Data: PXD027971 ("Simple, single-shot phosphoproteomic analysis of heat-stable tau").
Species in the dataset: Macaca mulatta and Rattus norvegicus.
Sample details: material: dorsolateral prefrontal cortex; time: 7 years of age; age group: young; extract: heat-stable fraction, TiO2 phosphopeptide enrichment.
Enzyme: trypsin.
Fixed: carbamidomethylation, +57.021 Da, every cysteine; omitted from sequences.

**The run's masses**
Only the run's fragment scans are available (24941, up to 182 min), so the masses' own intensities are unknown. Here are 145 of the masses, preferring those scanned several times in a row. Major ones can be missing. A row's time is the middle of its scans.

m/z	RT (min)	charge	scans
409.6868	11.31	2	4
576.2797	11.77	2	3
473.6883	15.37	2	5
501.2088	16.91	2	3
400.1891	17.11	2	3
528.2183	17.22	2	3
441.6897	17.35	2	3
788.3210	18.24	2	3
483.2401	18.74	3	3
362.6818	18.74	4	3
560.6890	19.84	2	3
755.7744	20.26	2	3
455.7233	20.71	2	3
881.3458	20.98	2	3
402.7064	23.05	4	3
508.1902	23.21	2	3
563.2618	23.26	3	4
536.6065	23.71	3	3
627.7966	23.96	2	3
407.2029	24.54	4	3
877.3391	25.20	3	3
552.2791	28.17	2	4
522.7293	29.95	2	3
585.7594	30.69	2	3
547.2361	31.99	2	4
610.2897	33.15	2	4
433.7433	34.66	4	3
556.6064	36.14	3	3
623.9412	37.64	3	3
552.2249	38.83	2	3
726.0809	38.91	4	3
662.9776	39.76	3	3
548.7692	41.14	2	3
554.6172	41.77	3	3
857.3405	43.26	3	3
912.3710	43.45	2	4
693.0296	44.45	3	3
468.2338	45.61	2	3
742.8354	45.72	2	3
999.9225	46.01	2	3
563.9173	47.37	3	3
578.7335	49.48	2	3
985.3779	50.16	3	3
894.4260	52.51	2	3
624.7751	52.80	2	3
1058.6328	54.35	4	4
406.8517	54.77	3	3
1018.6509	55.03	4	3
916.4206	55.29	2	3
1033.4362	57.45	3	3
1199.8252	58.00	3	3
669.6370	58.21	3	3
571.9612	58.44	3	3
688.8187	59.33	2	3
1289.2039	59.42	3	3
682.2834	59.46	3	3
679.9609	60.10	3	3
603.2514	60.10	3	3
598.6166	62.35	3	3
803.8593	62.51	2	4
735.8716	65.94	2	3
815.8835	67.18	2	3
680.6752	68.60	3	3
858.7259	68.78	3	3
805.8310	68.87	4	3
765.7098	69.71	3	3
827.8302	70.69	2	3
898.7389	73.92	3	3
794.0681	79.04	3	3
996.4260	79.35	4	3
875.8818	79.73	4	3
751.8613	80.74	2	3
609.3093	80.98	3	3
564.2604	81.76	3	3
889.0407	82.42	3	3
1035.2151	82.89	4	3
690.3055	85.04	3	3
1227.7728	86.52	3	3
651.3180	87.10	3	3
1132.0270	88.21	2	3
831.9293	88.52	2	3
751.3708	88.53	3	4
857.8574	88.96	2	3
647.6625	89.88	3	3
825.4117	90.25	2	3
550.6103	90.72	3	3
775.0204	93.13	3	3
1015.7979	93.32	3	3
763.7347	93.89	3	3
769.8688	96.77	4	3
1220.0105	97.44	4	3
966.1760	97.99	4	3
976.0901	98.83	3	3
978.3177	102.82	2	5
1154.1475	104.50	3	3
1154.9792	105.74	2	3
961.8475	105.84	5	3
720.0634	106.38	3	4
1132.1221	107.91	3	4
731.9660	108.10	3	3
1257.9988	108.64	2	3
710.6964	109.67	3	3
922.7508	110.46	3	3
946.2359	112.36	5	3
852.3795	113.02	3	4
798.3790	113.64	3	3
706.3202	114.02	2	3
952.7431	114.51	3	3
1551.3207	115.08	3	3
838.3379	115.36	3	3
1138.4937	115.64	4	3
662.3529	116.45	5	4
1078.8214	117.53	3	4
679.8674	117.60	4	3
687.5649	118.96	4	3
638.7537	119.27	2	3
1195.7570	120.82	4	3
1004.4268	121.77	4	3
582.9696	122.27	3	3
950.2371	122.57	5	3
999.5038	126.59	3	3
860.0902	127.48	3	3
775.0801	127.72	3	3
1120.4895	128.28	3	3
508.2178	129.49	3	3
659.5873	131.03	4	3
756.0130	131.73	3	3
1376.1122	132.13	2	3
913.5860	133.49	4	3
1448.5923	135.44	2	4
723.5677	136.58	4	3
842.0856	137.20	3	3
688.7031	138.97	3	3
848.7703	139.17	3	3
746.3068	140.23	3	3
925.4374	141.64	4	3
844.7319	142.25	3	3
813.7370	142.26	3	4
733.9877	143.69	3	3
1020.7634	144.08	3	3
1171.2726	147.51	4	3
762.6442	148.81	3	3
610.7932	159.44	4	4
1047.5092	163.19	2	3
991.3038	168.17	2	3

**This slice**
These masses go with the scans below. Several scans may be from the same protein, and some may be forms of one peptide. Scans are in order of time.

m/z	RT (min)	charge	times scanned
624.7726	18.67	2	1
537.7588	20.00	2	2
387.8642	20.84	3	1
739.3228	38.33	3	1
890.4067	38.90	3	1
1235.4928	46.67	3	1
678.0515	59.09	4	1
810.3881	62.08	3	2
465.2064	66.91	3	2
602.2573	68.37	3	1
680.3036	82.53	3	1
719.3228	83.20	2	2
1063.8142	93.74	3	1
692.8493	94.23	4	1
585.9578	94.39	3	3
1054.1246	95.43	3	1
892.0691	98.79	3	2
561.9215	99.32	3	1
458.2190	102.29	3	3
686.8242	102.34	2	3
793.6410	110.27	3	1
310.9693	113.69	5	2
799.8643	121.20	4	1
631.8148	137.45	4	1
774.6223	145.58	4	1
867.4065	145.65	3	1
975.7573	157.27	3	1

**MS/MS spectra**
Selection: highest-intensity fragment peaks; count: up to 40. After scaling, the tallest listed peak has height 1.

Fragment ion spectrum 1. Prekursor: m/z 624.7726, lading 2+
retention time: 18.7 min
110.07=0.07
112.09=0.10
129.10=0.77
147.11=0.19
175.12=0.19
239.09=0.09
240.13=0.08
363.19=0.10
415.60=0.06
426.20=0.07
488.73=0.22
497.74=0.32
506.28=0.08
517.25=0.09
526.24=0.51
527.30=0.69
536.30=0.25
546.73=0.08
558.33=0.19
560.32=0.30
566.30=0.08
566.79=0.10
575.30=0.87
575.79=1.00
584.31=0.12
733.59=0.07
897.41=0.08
Ions assigned: no assignments
Assignment: unknown

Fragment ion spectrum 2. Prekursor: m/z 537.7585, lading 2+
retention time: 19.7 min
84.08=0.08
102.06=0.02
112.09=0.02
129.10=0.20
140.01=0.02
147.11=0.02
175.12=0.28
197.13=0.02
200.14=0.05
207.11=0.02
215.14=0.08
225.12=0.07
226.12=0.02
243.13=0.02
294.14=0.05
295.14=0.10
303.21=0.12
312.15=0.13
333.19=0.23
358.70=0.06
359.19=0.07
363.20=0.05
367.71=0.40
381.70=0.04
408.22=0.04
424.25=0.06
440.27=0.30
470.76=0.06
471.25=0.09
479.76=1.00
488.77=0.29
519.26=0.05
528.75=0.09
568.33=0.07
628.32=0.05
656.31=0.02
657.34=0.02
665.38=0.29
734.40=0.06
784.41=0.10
Ions assigned:
mz,ion
84.08,immonium K-17
102.06,a1
112.09,immonium R-17
175.12,y1
215.14,a2
225.12,b2-18
226.12,int(PQ)
243.13,b2
303.21,y2
312.15,b3-98
333.19,y5^2
367.71,y6-98^2
424.25,y7-98^2
440.27,y3
488.77,prec-98^2
528.75,prec-18^2
568.33,y4
665.38,y5
734.40,y6-98
Assignment: ELS[+79.9663]PQHKR
Est. probability: 0.99

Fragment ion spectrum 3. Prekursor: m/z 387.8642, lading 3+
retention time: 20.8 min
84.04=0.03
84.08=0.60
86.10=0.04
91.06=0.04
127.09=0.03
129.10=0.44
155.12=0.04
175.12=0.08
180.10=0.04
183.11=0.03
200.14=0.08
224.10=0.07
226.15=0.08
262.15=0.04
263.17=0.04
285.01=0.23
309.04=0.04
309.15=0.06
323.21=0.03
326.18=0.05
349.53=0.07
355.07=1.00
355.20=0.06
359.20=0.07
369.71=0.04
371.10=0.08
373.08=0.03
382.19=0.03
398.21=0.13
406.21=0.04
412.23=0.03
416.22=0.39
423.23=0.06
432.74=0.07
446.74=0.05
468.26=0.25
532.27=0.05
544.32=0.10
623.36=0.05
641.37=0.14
Ions assigned:
mz,ion
84.08,immonium K-17
175.12,y1
180.10,y3^2
183.11,b2-17
200.14,b2
262.15,y2
323.21,int(PPK)
326.18,b4-98
355.20,prec-98^3
359.20,y3
369.71,y7^2
382.19,prec-17^3
398.21,y4-18
416.22,y4
423.23,b5-98
432.74,y9-98^2
468.26,y10-98^2
544.32,y5
623.36,y6-18
641.37,y6
Assignment: KAS[+79.9663]GPPKGPSR
Est. probability: 0.99

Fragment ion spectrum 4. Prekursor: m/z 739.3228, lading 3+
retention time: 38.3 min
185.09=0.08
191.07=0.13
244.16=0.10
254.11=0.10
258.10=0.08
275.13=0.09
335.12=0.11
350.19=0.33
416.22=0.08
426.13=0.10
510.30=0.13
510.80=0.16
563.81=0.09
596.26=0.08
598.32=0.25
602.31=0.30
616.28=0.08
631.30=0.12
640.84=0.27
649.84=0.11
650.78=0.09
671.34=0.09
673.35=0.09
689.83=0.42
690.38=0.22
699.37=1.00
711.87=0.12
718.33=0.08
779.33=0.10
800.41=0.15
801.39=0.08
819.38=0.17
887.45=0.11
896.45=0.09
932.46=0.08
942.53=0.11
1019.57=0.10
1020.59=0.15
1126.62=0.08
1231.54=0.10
Ions assigned:
mz,ion
185.09,int(PS)
244.16,y2
350.19,y7^2
602.31,y6
616.28,b12-98^2
631.30,b6
699.37,y7
718.33,b7
800.41,y8
819.38,b8
887.45,y9
932.46,b9
1231.54,b12-98
Assignment: KSASQESTLS[+79.9663]DDSTPPSSSPK
Est. probability: 0.90

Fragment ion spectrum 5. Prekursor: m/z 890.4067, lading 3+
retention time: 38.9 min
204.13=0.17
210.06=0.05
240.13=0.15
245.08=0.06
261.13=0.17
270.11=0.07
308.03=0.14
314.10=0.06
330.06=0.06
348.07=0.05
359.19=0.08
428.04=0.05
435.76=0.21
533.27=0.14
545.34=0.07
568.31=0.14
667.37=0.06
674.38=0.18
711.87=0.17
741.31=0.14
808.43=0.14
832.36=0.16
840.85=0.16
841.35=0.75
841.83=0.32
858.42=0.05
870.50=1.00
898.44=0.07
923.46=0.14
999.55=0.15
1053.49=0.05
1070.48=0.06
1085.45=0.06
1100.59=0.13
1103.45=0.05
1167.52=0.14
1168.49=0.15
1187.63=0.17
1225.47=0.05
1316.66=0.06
Ions assigned:
mz,ion
204.13,y2
240.13,b3-18
359.19,b4
435.76,y8^2
545.34,y5
568.31,int(PVENK)
667.37,int(PVENKV)
674.38,y6
870.50,y8
898.44,b9-98
999.55,y9
1070.48,b11-98
1100.59,y10
1187.63,y11
1225.47,b12
1316.66,y12
Assignment: GTVTGERQS[+79.9663]GDGQESTEPVENKVGK
Est. probability: 0.90
Alternative assignments: GT[+79.9663]VTGERQSGDGQESTEPVENKVGK (0.05)
The site of the modification is ambiguous.

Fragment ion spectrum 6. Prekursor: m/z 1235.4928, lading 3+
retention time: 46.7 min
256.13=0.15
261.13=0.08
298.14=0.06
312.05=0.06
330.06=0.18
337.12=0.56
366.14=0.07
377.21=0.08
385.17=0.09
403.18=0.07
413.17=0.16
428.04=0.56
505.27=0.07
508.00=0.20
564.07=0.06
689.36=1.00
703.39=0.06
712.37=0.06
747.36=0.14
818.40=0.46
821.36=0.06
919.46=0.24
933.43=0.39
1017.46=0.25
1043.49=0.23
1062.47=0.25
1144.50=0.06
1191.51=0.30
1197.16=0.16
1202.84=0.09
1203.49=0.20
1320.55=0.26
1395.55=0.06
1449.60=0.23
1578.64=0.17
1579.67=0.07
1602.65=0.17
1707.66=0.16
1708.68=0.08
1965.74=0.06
Ions assigned:
mz,ion
256.13,b3-18
298.14,int(EPA)
377.21,y3
385.17,b4-18
403.18,b4
413.17,int(PAED)
505.27,y5
689.36,y7
818.40,y8
821.36,b15-98^2
933.43,y9
1062.47,y10
1191.51,y11
1320.55,y12
1449.60,y13
1578.64,y14
1602.65,y28-98^2
Assignment: SVSEPAEDKKEQES[+79.9663]DEEEEEEEEDEPSGATTR
Est. probability: 0.85

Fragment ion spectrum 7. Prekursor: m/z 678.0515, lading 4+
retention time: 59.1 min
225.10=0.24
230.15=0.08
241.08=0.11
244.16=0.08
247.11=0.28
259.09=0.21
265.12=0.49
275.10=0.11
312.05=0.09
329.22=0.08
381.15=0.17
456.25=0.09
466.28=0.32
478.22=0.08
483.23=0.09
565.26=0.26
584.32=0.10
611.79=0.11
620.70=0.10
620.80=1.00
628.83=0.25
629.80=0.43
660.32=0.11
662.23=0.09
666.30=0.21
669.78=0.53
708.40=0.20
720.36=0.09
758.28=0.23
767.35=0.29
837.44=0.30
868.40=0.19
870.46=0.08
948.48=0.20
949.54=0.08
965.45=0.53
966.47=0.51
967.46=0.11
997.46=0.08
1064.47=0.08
Ions assigned:
mz,ion
225.10,b2
381.15,b4-98
483.23,y9^2
565.26,y5
666.30,y6
758.28,b7-98
767.35,y7
868.40,y8
965.45,y9
Assignment: HSSS[+79.9663]PLS[+79.9663]PGGPTHLTKPTTTSSSER
Est. probability: 0.55
Alternative assignments: HSS[+79.9663]SPLS[+79.9663]PGGPTHLTKPTTTSSSER (0.20)
The site of the modification is ambiguous.

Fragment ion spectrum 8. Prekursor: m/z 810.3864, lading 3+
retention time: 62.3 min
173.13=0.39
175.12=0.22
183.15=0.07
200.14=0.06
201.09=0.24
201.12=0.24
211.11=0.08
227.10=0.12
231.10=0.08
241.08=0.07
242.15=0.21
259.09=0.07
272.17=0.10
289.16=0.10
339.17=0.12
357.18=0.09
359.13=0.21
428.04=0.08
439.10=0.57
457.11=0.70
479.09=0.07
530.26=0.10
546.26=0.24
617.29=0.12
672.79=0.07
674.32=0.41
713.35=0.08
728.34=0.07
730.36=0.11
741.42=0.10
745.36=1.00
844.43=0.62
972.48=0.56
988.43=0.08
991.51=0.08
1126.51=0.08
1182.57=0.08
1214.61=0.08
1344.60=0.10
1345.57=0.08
Ions assigned:
mz,ion
175.12,y1
201.09,int(EA)
201.12,a2
211.11,b2-18
242.15,int(LQ)
289.16,y2
339.17,b3-18
357.18,b3
546.26,y4
672.79,b12^2
674.32,y5
745.36,y6
844.43,y7
972.48,y8
1214.61,y10
Assignment: EVQADKEQSEAELQVAQQENR
Est. probability: 0.99

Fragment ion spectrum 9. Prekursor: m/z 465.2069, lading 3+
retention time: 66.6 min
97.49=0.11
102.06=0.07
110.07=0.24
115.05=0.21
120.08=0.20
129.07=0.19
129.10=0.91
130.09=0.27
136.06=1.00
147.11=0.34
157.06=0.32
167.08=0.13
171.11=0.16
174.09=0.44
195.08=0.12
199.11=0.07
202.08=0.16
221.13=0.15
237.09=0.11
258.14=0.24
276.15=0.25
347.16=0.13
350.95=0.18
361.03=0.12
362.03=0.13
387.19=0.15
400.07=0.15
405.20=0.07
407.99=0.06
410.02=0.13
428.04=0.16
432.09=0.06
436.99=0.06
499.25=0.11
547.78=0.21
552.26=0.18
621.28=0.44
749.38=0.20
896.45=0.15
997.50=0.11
Ions assigned:
mz,ion
102.06,immonium E
120.08,immonium F
129.10,y1-18
130.09,y1-17
147.11,y1
171.11,int(PT-28)
174.09,a2
199.11,int(PT)
202.08,b2
258.14,y2-18
276.15,y2
387.19,y3-18
405.20,y3
499.25,y8-98^2
547.78,y9-98^2
552.26,y4
621.28,y5-98
749.38,y6-98
896.45,y7-98
997.50,y8-98
Assignment: NSPTFKS[+79.9663]FEEK
Est. probability: 0.99

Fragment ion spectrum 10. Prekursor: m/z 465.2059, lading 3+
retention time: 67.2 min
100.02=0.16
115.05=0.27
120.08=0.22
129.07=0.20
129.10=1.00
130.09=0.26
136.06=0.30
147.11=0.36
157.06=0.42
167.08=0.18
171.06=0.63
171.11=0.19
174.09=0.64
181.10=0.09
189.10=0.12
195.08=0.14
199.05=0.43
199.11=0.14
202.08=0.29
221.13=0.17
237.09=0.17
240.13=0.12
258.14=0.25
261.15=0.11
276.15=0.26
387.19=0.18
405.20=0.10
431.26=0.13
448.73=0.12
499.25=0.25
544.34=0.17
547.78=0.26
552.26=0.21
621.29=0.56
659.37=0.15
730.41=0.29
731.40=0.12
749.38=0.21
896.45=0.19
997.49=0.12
The same precursor as scan 9. The peaks in common include scan 9's b2, y1, y3 and y4.
Ions assigned:
mz,ion
120.08,immonium F
129.10,y1-18
130.09,y1-17
147.11,y1
171.11,int(PT-28)
174.09,a2
181.10,int(PT-18)
199.11,int(PT)
202.08,b2
258.14,y2-18
387.19,y3-18
405.20,y3
448.73,y7-98^2
499.25,y8-98^2
547.78,y9-98^2
552.26,y4
621.29,y5-98
749.38,y6-98
896.45,y7-98
997.49,y8-98
Assignment: NSPTFKS[+79.9663]FEEK
Est. probability: 0.99

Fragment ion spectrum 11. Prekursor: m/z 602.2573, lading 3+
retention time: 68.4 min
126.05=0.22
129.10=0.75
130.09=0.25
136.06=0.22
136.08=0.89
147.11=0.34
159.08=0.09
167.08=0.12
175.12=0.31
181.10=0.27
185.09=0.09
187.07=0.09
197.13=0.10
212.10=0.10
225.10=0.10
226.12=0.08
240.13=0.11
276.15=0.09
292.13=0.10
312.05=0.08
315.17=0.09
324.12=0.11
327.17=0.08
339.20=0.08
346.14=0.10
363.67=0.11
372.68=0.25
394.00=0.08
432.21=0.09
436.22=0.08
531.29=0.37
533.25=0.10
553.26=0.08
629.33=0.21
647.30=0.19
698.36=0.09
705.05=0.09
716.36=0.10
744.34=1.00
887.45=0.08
Ions assigned:
mz,ion
159.08,b2
175.12,y1
327.17,b4-98
363.67,y6-18^2
372.68,y6^2
533.25,y4
647.30,y5
744.34,y6
Assignment: ASS[+79.9663]VTTFTGEPNTCPR
Est. probability: 0.30
Alternative assignments: ASSVTTFT[+79.9663]GEPNTCPR (0.30); ASSVTT[+79.9663]FTGEPNTCPR (0.15); ASSVT[+79.9663]TFTGEPNTCPR (0.10)
The site of the modification is ambiguous.

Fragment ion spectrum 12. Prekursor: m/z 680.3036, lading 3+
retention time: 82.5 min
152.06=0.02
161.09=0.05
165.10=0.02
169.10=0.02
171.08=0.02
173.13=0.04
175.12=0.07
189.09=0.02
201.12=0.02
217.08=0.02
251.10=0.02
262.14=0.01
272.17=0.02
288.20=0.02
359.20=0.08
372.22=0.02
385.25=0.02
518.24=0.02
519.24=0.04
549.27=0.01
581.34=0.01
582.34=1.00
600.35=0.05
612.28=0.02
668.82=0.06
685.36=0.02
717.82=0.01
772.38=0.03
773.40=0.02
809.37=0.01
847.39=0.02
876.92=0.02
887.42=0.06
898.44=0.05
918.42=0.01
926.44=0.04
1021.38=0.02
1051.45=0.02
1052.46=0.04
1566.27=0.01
Ions assigned:
mz,ion
175.12,y1
272.17,y2
385.25,y3
685.36,y6
772.38,y7
887.42,y8
1021.38,b9-18
Assignment: [+42.0106]-ATDDKTS[+79.9663]PTLDSANDLPR
Est. probability: 0.75
Alternative assignments: [+42.0106]-ATDDKT[+79.9663]SPTLDSANDLPR (0.10)
The site of the modification is ambiguous.

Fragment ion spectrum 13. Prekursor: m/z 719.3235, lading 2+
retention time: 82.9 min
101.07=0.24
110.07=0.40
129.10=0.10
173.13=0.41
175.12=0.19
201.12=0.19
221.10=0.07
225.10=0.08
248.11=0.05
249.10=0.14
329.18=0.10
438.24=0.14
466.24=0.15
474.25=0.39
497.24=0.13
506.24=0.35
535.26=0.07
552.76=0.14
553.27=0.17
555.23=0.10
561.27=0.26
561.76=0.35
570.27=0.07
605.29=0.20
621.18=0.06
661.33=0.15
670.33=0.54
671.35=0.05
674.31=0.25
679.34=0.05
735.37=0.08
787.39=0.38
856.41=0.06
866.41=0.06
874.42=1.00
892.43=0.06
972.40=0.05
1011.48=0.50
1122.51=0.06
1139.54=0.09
Ions assigned:
mz,ion
101.07,immonium Q
110.07,immonium H
173.13,a2
175.12,y1
201.12,b2
225.10,int(HS)
329.18,b3
438.24,a4
466.24,b4
474.25,y4
506.24,y9-98^2
535.26,b5-18
553.27,b5
555.23,y9^2
570.27,y10-98^2
605.29,y5
670.33,prec-98^2
674.31,y6-98
735.37,b7-98
787.39,y7-98
866.41,b8-98
874.42,y8-98
972.40,y8
1011.48,y9-98
1139.54,y10-98
Assignment: SIQHSIS[+79.9663]MPAMR
Est. probability: 0.99

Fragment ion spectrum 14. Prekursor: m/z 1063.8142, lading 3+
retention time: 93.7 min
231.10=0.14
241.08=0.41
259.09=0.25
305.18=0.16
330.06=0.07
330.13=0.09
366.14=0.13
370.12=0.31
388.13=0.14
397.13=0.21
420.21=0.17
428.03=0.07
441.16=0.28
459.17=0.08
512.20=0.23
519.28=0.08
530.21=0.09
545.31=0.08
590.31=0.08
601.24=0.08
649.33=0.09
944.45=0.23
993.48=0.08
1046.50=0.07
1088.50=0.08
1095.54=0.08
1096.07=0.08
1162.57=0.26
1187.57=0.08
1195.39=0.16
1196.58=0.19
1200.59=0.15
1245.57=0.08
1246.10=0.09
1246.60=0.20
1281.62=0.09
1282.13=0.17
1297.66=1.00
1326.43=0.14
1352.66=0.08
Ions assigned:
mz,ion
231.10,a2
241.08,b2-18
259.09,b2
305.18,y3
330.13,int(EEA)
370.12,b3-18
388.13,b3
420.21,y4
441.16,b4-18
459.17,b4
512.20,b5-18
519.28,y5
530.21,b5
590.31,y6
601.24,b6
649.33,y13^2
944.45,y9-17
1196.58,y23-98^2
1245.57,y23^2
1246.10,y24-98^2
1246.60,y24-98^2 isotope
1281.62,y25-98^2
1282.13,y25-98^2 isotope
1297.66,y13
1352.66,y27-98^2
Assignment: EEEAAAVS[+79.9663]PVEEGEEQKPPAAEELAVDTGK
Est. probability: 0.90

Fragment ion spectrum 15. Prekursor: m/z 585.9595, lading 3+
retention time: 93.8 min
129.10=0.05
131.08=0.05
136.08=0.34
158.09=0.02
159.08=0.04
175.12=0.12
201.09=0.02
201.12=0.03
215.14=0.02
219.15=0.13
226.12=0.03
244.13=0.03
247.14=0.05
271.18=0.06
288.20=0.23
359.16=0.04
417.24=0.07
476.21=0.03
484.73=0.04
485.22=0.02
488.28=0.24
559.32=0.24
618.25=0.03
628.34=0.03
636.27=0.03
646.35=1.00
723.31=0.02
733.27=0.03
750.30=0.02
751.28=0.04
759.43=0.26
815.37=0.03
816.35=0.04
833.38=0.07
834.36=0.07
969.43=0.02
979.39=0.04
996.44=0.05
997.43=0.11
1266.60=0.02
Ions assigned:
mz,ion
131.08,int(SA-28)
136.08,immonium Y
158.09,y1-17
159.08,int(SA)
175.12,y1
201.09,int(AE)
201.12,int(IS)
219.15,a2
244.13,int(DK)
247.14,b2
271.18,y2-17
288.20,y2
359.16,int(DKD)
417.24,y3
488.28,y4
559.32,y5
628.34,y6-18
646.35,y6
759.43,y7
815.37,b8-18
816.35,b8-17
833.38,b8
996.44,b9
Assignment: VFDKDGNGYISAAELR selected as M+1
Est. probability: 0.90

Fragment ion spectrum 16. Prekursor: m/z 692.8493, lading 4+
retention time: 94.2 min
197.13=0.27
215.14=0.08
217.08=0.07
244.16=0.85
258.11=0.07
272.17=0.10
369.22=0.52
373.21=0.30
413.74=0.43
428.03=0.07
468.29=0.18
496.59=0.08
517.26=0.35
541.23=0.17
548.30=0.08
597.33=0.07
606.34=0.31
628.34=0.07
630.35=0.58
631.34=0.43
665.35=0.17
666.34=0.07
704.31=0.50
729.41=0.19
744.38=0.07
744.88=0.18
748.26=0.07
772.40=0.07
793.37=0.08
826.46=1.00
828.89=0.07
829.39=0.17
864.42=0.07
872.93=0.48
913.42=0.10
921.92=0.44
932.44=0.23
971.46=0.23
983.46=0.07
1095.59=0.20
Ions assigned:
mz,ion
197.13,int(PV)
258.11,int(EQ)
373.21,y3
413.74,y8^2
517.26,y5
548.30,b9^2
628.34,b5
630.35,y6
631.34,b11-98^2
729.41,y7
744.38,b13-98^2
744.88,b13-98^2 isotope
793.37,b13^2
826.46,y8
828.89,b14^2
829.39,b14^2 isotope
864.42,b15^2
872.93,b16-98^2
913.42,b16-17^2
921.92,b16^2
971.46,b17^2
1095.59,b9
Assignment: RLEQTPVRDPS[+79.9663]PEAADVPVLGSPEK selected as M+1
Est. probability: 0.98

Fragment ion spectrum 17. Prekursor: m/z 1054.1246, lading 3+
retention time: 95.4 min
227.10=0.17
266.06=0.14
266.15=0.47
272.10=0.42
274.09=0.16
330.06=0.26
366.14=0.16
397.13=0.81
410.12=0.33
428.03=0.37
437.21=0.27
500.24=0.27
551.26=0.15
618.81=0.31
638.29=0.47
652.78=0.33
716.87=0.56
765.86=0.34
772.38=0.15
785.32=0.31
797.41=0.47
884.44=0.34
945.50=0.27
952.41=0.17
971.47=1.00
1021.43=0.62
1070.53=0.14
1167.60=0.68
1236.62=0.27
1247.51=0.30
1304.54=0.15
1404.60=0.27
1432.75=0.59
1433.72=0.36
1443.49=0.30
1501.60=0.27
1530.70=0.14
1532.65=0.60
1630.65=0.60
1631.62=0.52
Ions assigned:
mz,ion
227.10,int(PE)
500.24,y4
618.81,y12-98^2
652.78,b13-98^2
716.87,y14-98^2
765.86,y14^2
797.41,y7
884.44,y8
952.41,b9
971.47,y9
1021.43,b10-98
1070.53,y10
1167.60,y11
1236.62,y12-98
1247.51,b12-98
1304.54,b13-98
1432.75,y14-98
1501.60,b14
1530.70,y14
1532.65,b15-98
1630.65,b15
Assignment: SLGYHGSSYS[+79.9663]PEGVEPVS[+79.9663]PVSSPSLTHDK
Est. probability: 0.85

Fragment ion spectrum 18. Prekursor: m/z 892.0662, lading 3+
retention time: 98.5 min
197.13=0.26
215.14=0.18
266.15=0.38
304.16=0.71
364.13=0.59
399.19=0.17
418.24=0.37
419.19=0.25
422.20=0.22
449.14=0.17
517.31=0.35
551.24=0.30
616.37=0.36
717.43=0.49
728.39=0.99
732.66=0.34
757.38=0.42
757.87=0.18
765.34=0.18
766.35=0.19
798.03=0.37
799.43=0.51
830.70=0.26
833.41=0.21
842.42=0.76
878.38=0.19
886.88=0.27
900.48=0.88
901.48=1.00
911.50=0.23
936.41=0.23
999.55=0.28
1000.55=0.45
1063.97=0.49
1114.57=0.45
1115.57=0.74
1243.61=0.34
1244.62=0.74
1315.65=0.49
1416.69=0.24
Ions assigned:
mz,ion
418.24,y4
517.31,y5
616.37,y6
717.43,y7
886.88,y16^2
911.50,y9
936.41,y17^2
1063.97,y20^2
Assignment: AIPVS[+79.9663]PSAVEEDEDEDGHTVVATAR
Est. probability: 0.90

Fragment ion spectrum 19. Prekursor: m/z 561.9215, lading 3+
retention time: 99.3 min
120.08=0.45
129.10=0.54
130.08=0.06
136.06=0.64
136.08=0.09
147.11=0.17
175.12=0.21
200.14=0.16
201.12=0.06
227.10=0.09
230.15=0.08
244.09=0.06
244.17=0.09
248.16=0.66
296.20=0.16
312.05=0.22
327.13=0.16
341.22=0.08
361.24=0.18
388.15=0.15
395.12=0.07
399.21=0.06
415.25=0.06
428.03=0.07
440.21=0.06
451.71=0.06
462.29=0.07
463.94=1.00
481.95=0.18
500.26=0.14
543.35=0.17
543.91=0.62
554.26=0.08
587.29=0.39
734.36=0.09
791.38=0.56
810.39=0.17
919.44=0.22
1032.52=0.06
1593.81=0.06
Ions assigned:
mz,ion
120.08,immonium F
175.12,y1
327.13,b3-98
341.22,int(NIL)
399.21,y3
451.71,y8-17^2
500.26,y4
554.26,b5-98
587.29,y5
734.36,y6
791.38,y7
919.44,y8
1032.52,y9
Assignment: S[+79.9663]QENILQGFSTSHR
Est. probability: 0.99

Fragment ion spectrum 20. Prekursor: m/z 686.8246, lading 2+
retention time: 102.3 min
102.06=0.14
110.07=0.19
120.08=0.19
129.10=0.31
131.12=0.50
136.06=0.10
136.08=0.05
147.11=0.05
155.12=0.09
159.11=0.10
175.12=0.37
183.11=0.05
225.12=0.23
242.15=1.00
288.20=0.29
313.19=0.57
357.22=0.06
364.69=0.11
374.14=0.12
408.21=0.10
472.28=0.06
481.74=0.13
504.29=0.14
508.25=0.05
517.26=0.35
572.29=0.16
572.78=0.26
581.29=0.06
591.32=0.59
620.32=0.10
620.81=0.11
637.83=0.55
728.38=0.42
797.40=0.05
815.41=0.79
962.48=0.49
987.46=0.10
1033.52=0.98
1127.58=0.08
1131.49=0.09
Ions assigned:
mz,ion
110.07,immonium H
120.08,immonium F
175.12,y1
225.12,b2-17
242.15,b2
288.20,y2
313.19,b3
357.22,y3-98
364.69,y6-98^2
408.21,y7-98^2
481.74,y8-98^2
504.29,y4-98
517.26,y9-98^2
581.29,y10-98^2
591.32,y5-98
637.83,prec-98^2
728.38,y6-98
815.41,y7-98
962.48,y8-98
987.46,b9-98
1033.52,y9-98
1131.49,y9
Assignment: LQAFSHSFS[+79.9663]IR
Est. probability: 0.95

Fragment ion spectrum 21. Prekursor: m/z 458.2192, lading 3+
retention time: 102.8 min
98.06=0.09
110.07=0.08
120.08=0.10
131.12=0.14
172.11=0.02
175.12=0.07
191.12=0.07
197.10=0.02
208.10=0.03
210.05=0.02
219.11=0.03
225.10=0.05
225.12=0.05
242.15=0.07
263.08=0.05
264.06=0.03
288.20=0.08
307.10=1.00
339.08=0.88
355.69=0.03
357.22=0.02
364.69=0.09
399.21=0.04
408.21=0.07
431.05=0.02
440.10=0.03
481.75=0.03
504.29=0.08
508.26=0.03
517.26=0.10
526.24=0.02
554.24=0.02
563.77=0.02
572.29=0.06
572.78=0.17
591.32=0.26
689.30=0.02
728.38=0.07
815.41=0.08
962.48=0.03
The same neutral mass as scan 20, in a different charge state and at about the same time. Recurring here: that scan's b2, y1 and y2.
Ions assigned:
mz,ion
110.07,immonium H
120.08,immonium F
175.12,y1
225.12,b2-17
242.15,b2
288.20,y2
357.22,y3-98
364.69,y6-98^2
408.21,y7-98^2
481.75,y8-98^2
504.29,y4-98
517.26,y9-98^2
591.32,y5-98
689.30,y5
728.38,y6-98
815.41,y7-98
962.48,y8-98
Assignment: LQAFSHSFS[+79.9663]IR
Est. probability: 0.95

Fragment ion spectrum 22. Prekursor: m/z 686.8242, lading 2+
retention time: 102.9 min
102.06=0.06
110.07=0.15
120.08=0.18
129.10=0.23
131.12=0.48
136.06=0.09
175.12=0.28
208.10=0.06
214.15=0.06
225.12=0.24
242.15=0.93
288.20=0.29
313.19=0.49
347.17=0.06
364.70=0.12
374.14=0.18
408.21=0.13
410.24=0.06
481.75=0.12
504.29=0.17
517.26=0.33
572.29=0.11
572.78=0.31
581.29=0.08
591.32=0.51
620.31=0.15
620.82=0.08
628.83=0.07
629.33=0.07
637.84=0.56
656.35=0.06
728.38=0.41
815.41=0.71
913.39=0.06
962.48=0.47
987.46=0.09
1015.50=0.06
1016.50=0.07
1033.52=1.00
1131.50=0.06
Same precursor as scan 20. The peaks in common include that scan's b2, b3, y1, y2 and y9.
Ions assigned:
mz,ion
110.07,immonium H
120.08,immonium F
175.12,y1
214.15,a2
225.12,b2-17
242.15,b2
288.20,y2
313.19,b3
347.17,int(QAF)
364.70,y6-98^2
408.21,y7-98^2
481.75,y8-98^2
504.29,y4-98
517.26,y9-98^2
581.29,y10-98^2
591.32,y5-98
637.84,prec-98^2
728.38,y6-98
815.41,y7-98
913.39,y7
962.48,y8-98
987.46,b9-98
1033.52,y9-98
1131.50,y9
Assignment: LQAFSHSFS[+79.9663]IR
Est. probability: 0.85
Alternative assignments: LQAFSHS[+79.9663]FSIR (0.10)
The site of the modification is ambiguous.

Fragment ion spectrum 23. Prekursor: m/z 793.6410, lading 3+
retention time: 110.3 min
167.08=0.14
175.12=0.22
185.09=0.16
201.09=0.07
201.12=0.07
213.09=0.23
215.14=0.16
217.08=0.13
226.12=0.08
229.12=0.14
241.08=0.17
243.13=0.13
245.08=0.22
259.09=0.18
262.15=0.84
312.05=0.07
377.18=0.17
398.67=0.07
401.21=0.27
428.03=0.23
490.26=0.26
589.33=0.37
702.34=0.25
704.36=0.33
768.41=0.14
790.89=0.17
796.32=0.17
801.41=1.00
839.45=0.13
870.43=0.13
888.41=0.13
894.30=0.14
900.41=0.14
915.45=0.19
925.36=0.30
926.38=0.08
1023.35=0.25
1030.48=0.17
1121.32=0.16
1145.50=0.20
Ions assigned:
mz,ion
175.12,y1
185.09,int(PD-28)
201.12,int(LD-28)
213.09,int(PD)
215.14,int(EL-28)
217.08,int(ED-28)
229.12,int(LD)
243.13,int(EL)
245.08,int(ED)
262.15,y2
377.18,y3
401.21,y7^2
490.26,y4
589.33,y5
704.36,y6
801.41,y7
894.30,b7-98
915.45,y8
1023.35,b8-98
1030.48,y9
1121.32,b8
1145.50,y10
Assignment: HYLS[+79.9663]S[+79.9663]EDELDDNPDVLDSR
Est. probability: 0.45
Alternative assignments: HY[+79.9663]LS[+79.9663]SEDELDDNPDVLDSR (0.25); HY[+79.9663]LSS[+79.9663]EDELDDNPDVLDSR (0.25)
The site of the modification is ambiguous.

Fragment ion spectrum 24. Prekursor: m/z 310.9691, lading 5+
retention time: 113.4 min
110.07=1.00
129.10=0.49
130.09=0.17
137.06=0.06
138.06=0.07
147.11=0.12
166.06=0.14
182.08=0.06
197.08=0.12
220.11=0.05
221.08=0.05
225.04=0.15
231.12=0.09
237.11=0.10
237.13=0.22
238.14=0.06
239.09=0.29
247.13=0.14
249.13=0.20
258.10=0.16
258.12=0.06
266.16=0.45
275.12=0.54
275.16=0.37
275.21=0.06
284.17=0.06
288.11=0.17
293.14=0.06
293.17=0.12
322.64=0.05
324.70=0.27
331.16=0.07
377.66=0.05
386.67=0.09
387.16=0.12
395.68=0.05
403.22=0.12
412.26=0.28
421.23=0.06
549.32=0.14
Ions assigned:
mz,ion
110.07,immonium H
129.10,y1-18
130.09,y1-17
147.11,y1
237.13,int(VH)
247.13,int(HH-28)
249.13,b2-17
258.12,b4-17^2
266.16,b2
275.12,int(HH)
275.16,y4^2
275.21,y2
322.64,b5-17^2
324.70,y5^2
331.16,b5^2
386.67,b6-18^2
387.16,b6-17^2
395.68,b6^2
403.22,b3
412.26,y3
549.32,y4
Assignment: KHHEEEIVHHKK
Est. probability: 0.99

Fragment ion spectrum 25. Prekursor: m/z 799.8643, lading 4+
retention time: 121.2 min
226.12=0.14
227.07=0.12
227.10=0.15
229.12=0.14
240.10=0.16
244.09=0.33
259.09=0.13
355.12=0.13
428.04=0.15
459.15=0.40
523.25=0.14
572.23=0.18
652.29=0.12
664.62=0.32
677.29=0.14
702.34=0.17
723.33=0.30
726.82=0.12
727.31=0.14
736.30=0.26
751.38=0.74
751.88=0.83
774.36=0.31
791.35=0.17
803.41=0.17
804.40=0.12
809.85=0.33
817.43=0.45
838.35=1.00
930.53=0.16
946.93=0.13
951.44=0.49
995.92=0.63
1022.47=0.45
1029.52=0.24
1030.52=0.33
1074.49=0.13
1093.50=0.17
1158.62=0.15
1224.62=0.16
Ions assigned:
mz,ion
523.25,y4
652.29,y5
723.33,y6
774.36,y7-64
809.85,b15^2
838.35,y7
946.93,b18-98^2
951.44,y8
995.92,b18^2
1022.47,y9
1074.49,b21-98^2
1093.50,y10
Assignment: KKSEPSS[+79.9663]PDHGSSTIEQDLAALDAEM[+15.9949]TQK
Est. probability: 0.45
Alternative assignments: KKS[+79.9663]EPSSPDHGSSTIEQDLAALDAEM[+15.9949]TQK (0.15); KKSEPS[+79.9663]SPDHGSSTIEQDLAALDAEM[+15.9949]TQK (0.15); KKSEPSSPDHGSS[+79.9663]TIEQDLAALDAEM[+15.9949]TQK (0.10)
The site of the modification is ambiguous.

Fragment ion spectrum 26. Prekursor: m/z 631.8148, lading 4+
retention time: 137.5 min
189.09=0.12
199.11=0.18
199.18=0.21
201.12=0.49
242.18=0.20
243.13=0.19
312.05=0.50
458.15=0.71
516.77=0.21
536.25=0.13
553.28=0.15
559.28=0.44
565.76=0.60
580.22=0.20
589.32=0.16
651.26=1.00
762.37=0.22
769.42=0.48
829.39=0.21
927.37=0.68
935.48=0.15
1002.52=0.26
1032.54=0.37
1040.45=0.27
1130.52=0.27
Ions assigned:
mz,ion
201.12,int(IS)
242.18,int(LK)
243.13,int(EL)
516.77,y10-98^2
553.28,b6-98
559.28,y5
565.76,y10^2
580.22,b5
651.26,b6
769.42,y7
829.39,b8-98
927.37,b8
935.48,y9-98
1032.54,y10-98
1040.45,b9
1130.52,y10
Assignment: RAS[+79.9663]GQAFELILKPPS[+79.9663]PISEAPR
Est. probability: 0.90

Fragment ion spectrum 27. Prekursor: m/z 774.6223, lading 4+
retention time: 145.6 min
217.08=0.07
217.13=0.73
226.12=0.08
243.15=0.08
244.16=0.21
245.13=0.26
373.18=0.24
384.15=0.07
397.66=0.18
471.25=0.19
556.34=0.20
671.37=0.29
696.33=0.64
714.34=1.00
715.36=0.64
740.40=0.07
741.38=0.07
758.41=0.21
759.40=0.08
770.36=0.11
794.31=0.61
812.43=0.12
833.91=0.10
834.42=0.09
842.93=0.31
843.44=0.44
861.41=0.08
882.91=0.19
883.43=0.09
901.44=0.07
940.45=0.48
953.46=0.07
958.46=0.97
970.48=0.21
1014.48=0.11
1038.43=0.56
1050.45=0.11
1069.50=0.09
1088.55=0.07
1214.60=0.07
Ions assigned:
mz,ion
217.13,int(PF-28)
226.12,int(QP)
243.15,int(NK)
244.16,y2
245.13,int(PF)
373.18,int(PFQ)
384.15,int(PGND)
397.66,y7^2
471.25,int(NKLD)
556.34,b5
671.37,b6
696.33,y7-98
714.34,y13-98^2
740.40,b7-18
741.38,b7-17
758.41,b7
794.31,y7
833.91,b15-18^2
834.42,b15-17^2
842.93,b15^2
940.45,y9-98
953.46,b9-17
970.48,b9
1038.43,y9
1214.60,b11
Assignment: SINKLDSPDPFKLNDPFQPFPGNDS[+79.9663]PK selected as M+1
Est. probability: 0.85

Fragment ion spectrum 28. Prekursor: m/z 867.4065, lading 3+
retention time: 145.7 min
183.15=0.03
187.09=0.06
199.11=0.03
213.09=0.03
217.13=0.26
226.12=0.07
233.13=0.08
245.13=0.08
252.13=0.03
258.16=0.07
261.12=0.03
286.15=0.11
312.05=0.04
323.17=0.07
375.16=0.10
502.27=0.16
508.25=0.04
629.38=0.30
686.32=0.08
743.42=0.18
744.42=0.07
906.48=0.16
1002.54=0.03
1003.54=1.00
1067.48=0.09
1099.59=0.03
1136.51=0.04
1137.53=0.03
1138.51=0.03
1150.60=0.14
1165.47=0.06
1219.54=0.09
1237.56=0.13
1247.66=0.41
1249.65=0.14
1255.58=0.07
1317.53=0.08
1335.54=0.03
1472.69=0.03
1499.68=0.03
Ions assigned:
mz,ion
199.11,int(TP)
217.13,int(PF-28)
233.13,int(PY-28)
245.13,int(PF)
258.16,a2
261.12,int(PY)
286.15,b2
375.16,int(PYN)
502.27,y8^2
629.38,y5
686.32,b5
743.42,y6
906.48,y7
1003.54,y8
1067.48,b10-98
1150.60,y9
1165.47,b10
1247.66,y10
1255.58,b12-98
1335.54,b12-18
1499.68,b14-98
Assignment: VWEDRPSS[+79.9663]AGSTPFPYNPLIMR
Est. probability: 0.45
Alternative assignments: VWEDRPS[+79.9663]SAGSTPFPYNPLIMR (0.40)
The site of the modification is ambiguous.

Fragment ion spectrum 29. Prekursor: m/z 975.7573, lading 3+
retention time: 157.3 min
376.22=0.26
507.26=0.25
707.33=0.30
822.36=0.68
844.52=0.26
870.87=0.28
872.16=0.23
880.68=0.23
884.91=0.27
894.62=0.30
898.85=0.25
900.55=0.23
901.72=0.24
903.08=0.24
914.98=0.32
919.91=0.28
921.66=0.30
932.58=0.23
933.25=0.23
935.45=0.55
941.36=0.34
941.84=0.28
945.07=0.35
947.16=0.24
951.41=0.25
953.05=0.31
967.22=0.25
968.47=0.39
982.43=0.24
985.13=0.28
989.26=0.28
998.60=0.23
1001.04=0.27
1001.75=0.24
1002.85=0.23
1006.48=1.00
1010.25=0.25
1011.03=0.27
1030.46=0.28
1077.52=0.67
Ions assigned:
mz,ion
376.22,y3
507.26,y4
707.33,y6
822.36,y7
935.45,y8
1006.48,y9
1077.52,y10
Assignment: SEPSS[+79.9663]PDHGSSTIEQDLAALDAEMTQK selected as M+1
Est. probability: 0.40
Alternative assignments: SEPS[+79.9663]SPDHGSSTIEQDLAALDAEMTQK selected as M+1 (0.15); S[+79.9663]EPSSPDHGSSTIEQDLAALDAEMTQK selected as M+1 (0.10); SEPSSPDHGS[+79.9663]STIEQDLAALDAEMTQK selected as M+1 (0.10)
The site of the modification is ambiguous.

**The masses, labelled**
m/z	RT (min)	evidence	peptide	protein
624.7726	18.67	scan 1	unknown	-
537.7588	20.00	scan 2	ELS[+79.9663]PQHKR	LUZP1
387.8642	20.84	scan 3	KAS[+79.9663]GPPKGPSR	CRIP2
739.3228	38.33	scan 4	KSASQESTLS[+79.9663]DDSTPPSSSPK	Samd14
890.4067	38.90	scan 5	GTVTGERQS[+79.9663]GDGQESTEPVENKVGK (site uncertain)	CASC3
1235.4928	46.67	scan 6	SVSEPAEDKKEQES[+79.9663]DEEEEEEEEDEPSGATTR	BOD1L1
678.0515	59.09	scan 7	HSSS[+79.9663]PLS[+79.9663]PGGPTHLTKPTTTSSSER (uncertain)	NCOR2, if the peptide is right
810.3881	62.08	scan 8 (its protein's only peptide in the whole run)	EVQADKEQSEAELQVAQQENR	Calcium-binding and coiled-coil domain-containing protein 1 (G7N756) (rests on one peptide)
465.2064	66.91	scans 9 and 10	NSPTFKS[+79.9663]FEEK	TPD52
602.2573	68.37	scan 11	ASS[+79.9663]VTTFTGEPNTCPR (site uncertain)	CRIP2
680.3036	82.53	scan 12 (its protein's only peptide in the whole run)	[+42.0106]-ATDDKTS[+79.9663]PTLDSANDLPR (site uncertain)	PIKFYVE (rests on one peptide)
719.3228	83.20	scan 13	SIQHSIS[+79.9663]MPAMR	TPD52
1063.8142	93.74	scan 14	EEEAAAVS[+79.9663]PVEEGEEQKPPAAEELAVDTGK	NCOR2
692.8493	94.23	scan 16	RLEQTPVRDPS[+79.9663]PEAADVPVLGSPEK selected as M+1	CASC3
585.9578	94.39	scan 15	VFDKDGNGYISAAELR selected as M+1	Calm1
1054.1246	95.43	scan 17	SLGYHGSSYS[+79.9663]PEGVEPVS[+79.9663]PVSSPSLTHDK	NCOR2
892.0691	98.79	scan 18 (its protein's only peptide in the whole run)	AIPVS[+79.9663]PSAVEEDEDEDGHTVVATAR	TJP1 (rests on one peptide)
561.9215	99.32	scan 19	S[+79.9663]QENILQGFSTSHR	LUZP1
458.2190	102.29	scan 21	LQAFSHSFS[+79.9663]IR	TPD52
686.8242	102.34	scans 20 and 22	LQAFSHSFS[+79.9663]IR	TPD52
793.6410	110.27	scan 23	HYLS[+79.9663]S[+79.9663]EDELDDNPDVLDSR (site uncertain)	BOD1L1
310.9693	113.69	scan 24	KHHEEEIVHHKK	ATP5IF1
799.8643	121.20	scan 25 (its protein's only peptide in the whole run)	KKSEPSS[+79.9663]PDHGSSTIEQDLAALDAEM[+15.9949]TQK (only a guess)	PLCB1, if the peptide is right (rests on one peptide)
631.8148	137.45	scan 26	RAS[+79.9663]GQAFELILKPPS[+79.9663]PISEAPR	STMN2
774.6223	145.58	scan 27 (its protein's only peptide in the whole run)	SINKLDSPDPFKLNDPFQPFPGNDS[+79.9663]PK selected as M+1	EPS15 (rests on one peptide)
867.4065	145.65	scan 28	VWEDRPSS[+79.9663]AGSTPFPYNPLIMR (site uncertain)	NCOR2
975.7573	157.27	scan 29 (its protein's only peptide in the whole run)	SEPSS[+79.9663]PDHGSSTIEQDLAALDAEMTQK selected as M+1 (only a guess)	PLCB1, if the peptide is right (rests on one peptide)

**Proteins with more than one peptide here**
- Scans 2 and 19: 2 peptides of Leucine zipper protein 1 (LUZP1, A0A1D5Q724). These scans cover residues 392-399 and 611-624 of its 1075 residues.
- Scans 3 and 11: 2 peptides of Cysteine-rich protein 2 (CRIP2, H9FQ52). These scans cover residues 102-128 of its 208 residues.
- Scans 5 and 16: 2 peptides of Protein CASC3 (CASC3, A0A1D5QGZ6). These scans cover residues 142-166 and 355-379 of its 706 residues.
- Scans 6 and 23: 2 peptides of Biorientation of chromosomes in cell division 1 like 1 (BOD1L1, A0A1D5QXB9). These scans cover residues 2773-2791 and 2970-3001 of its 3048 residues.
- Scans 9, 10, 13, 20, 21 and 22: 3 peptides of Tumor protein D52 (TPD52, A0A5F7ZU92). These scans cover residues 283-316 of its 360 residues.
- Scans 14, 17 and 28: 3 peptides of Nuclear receptor corepressor 2 (NCOR2, F7GMR8). These scans cover residues 820-849, 2039-2067 and 2448-2469 of its 2516 residues. Scan 7 may belong here too.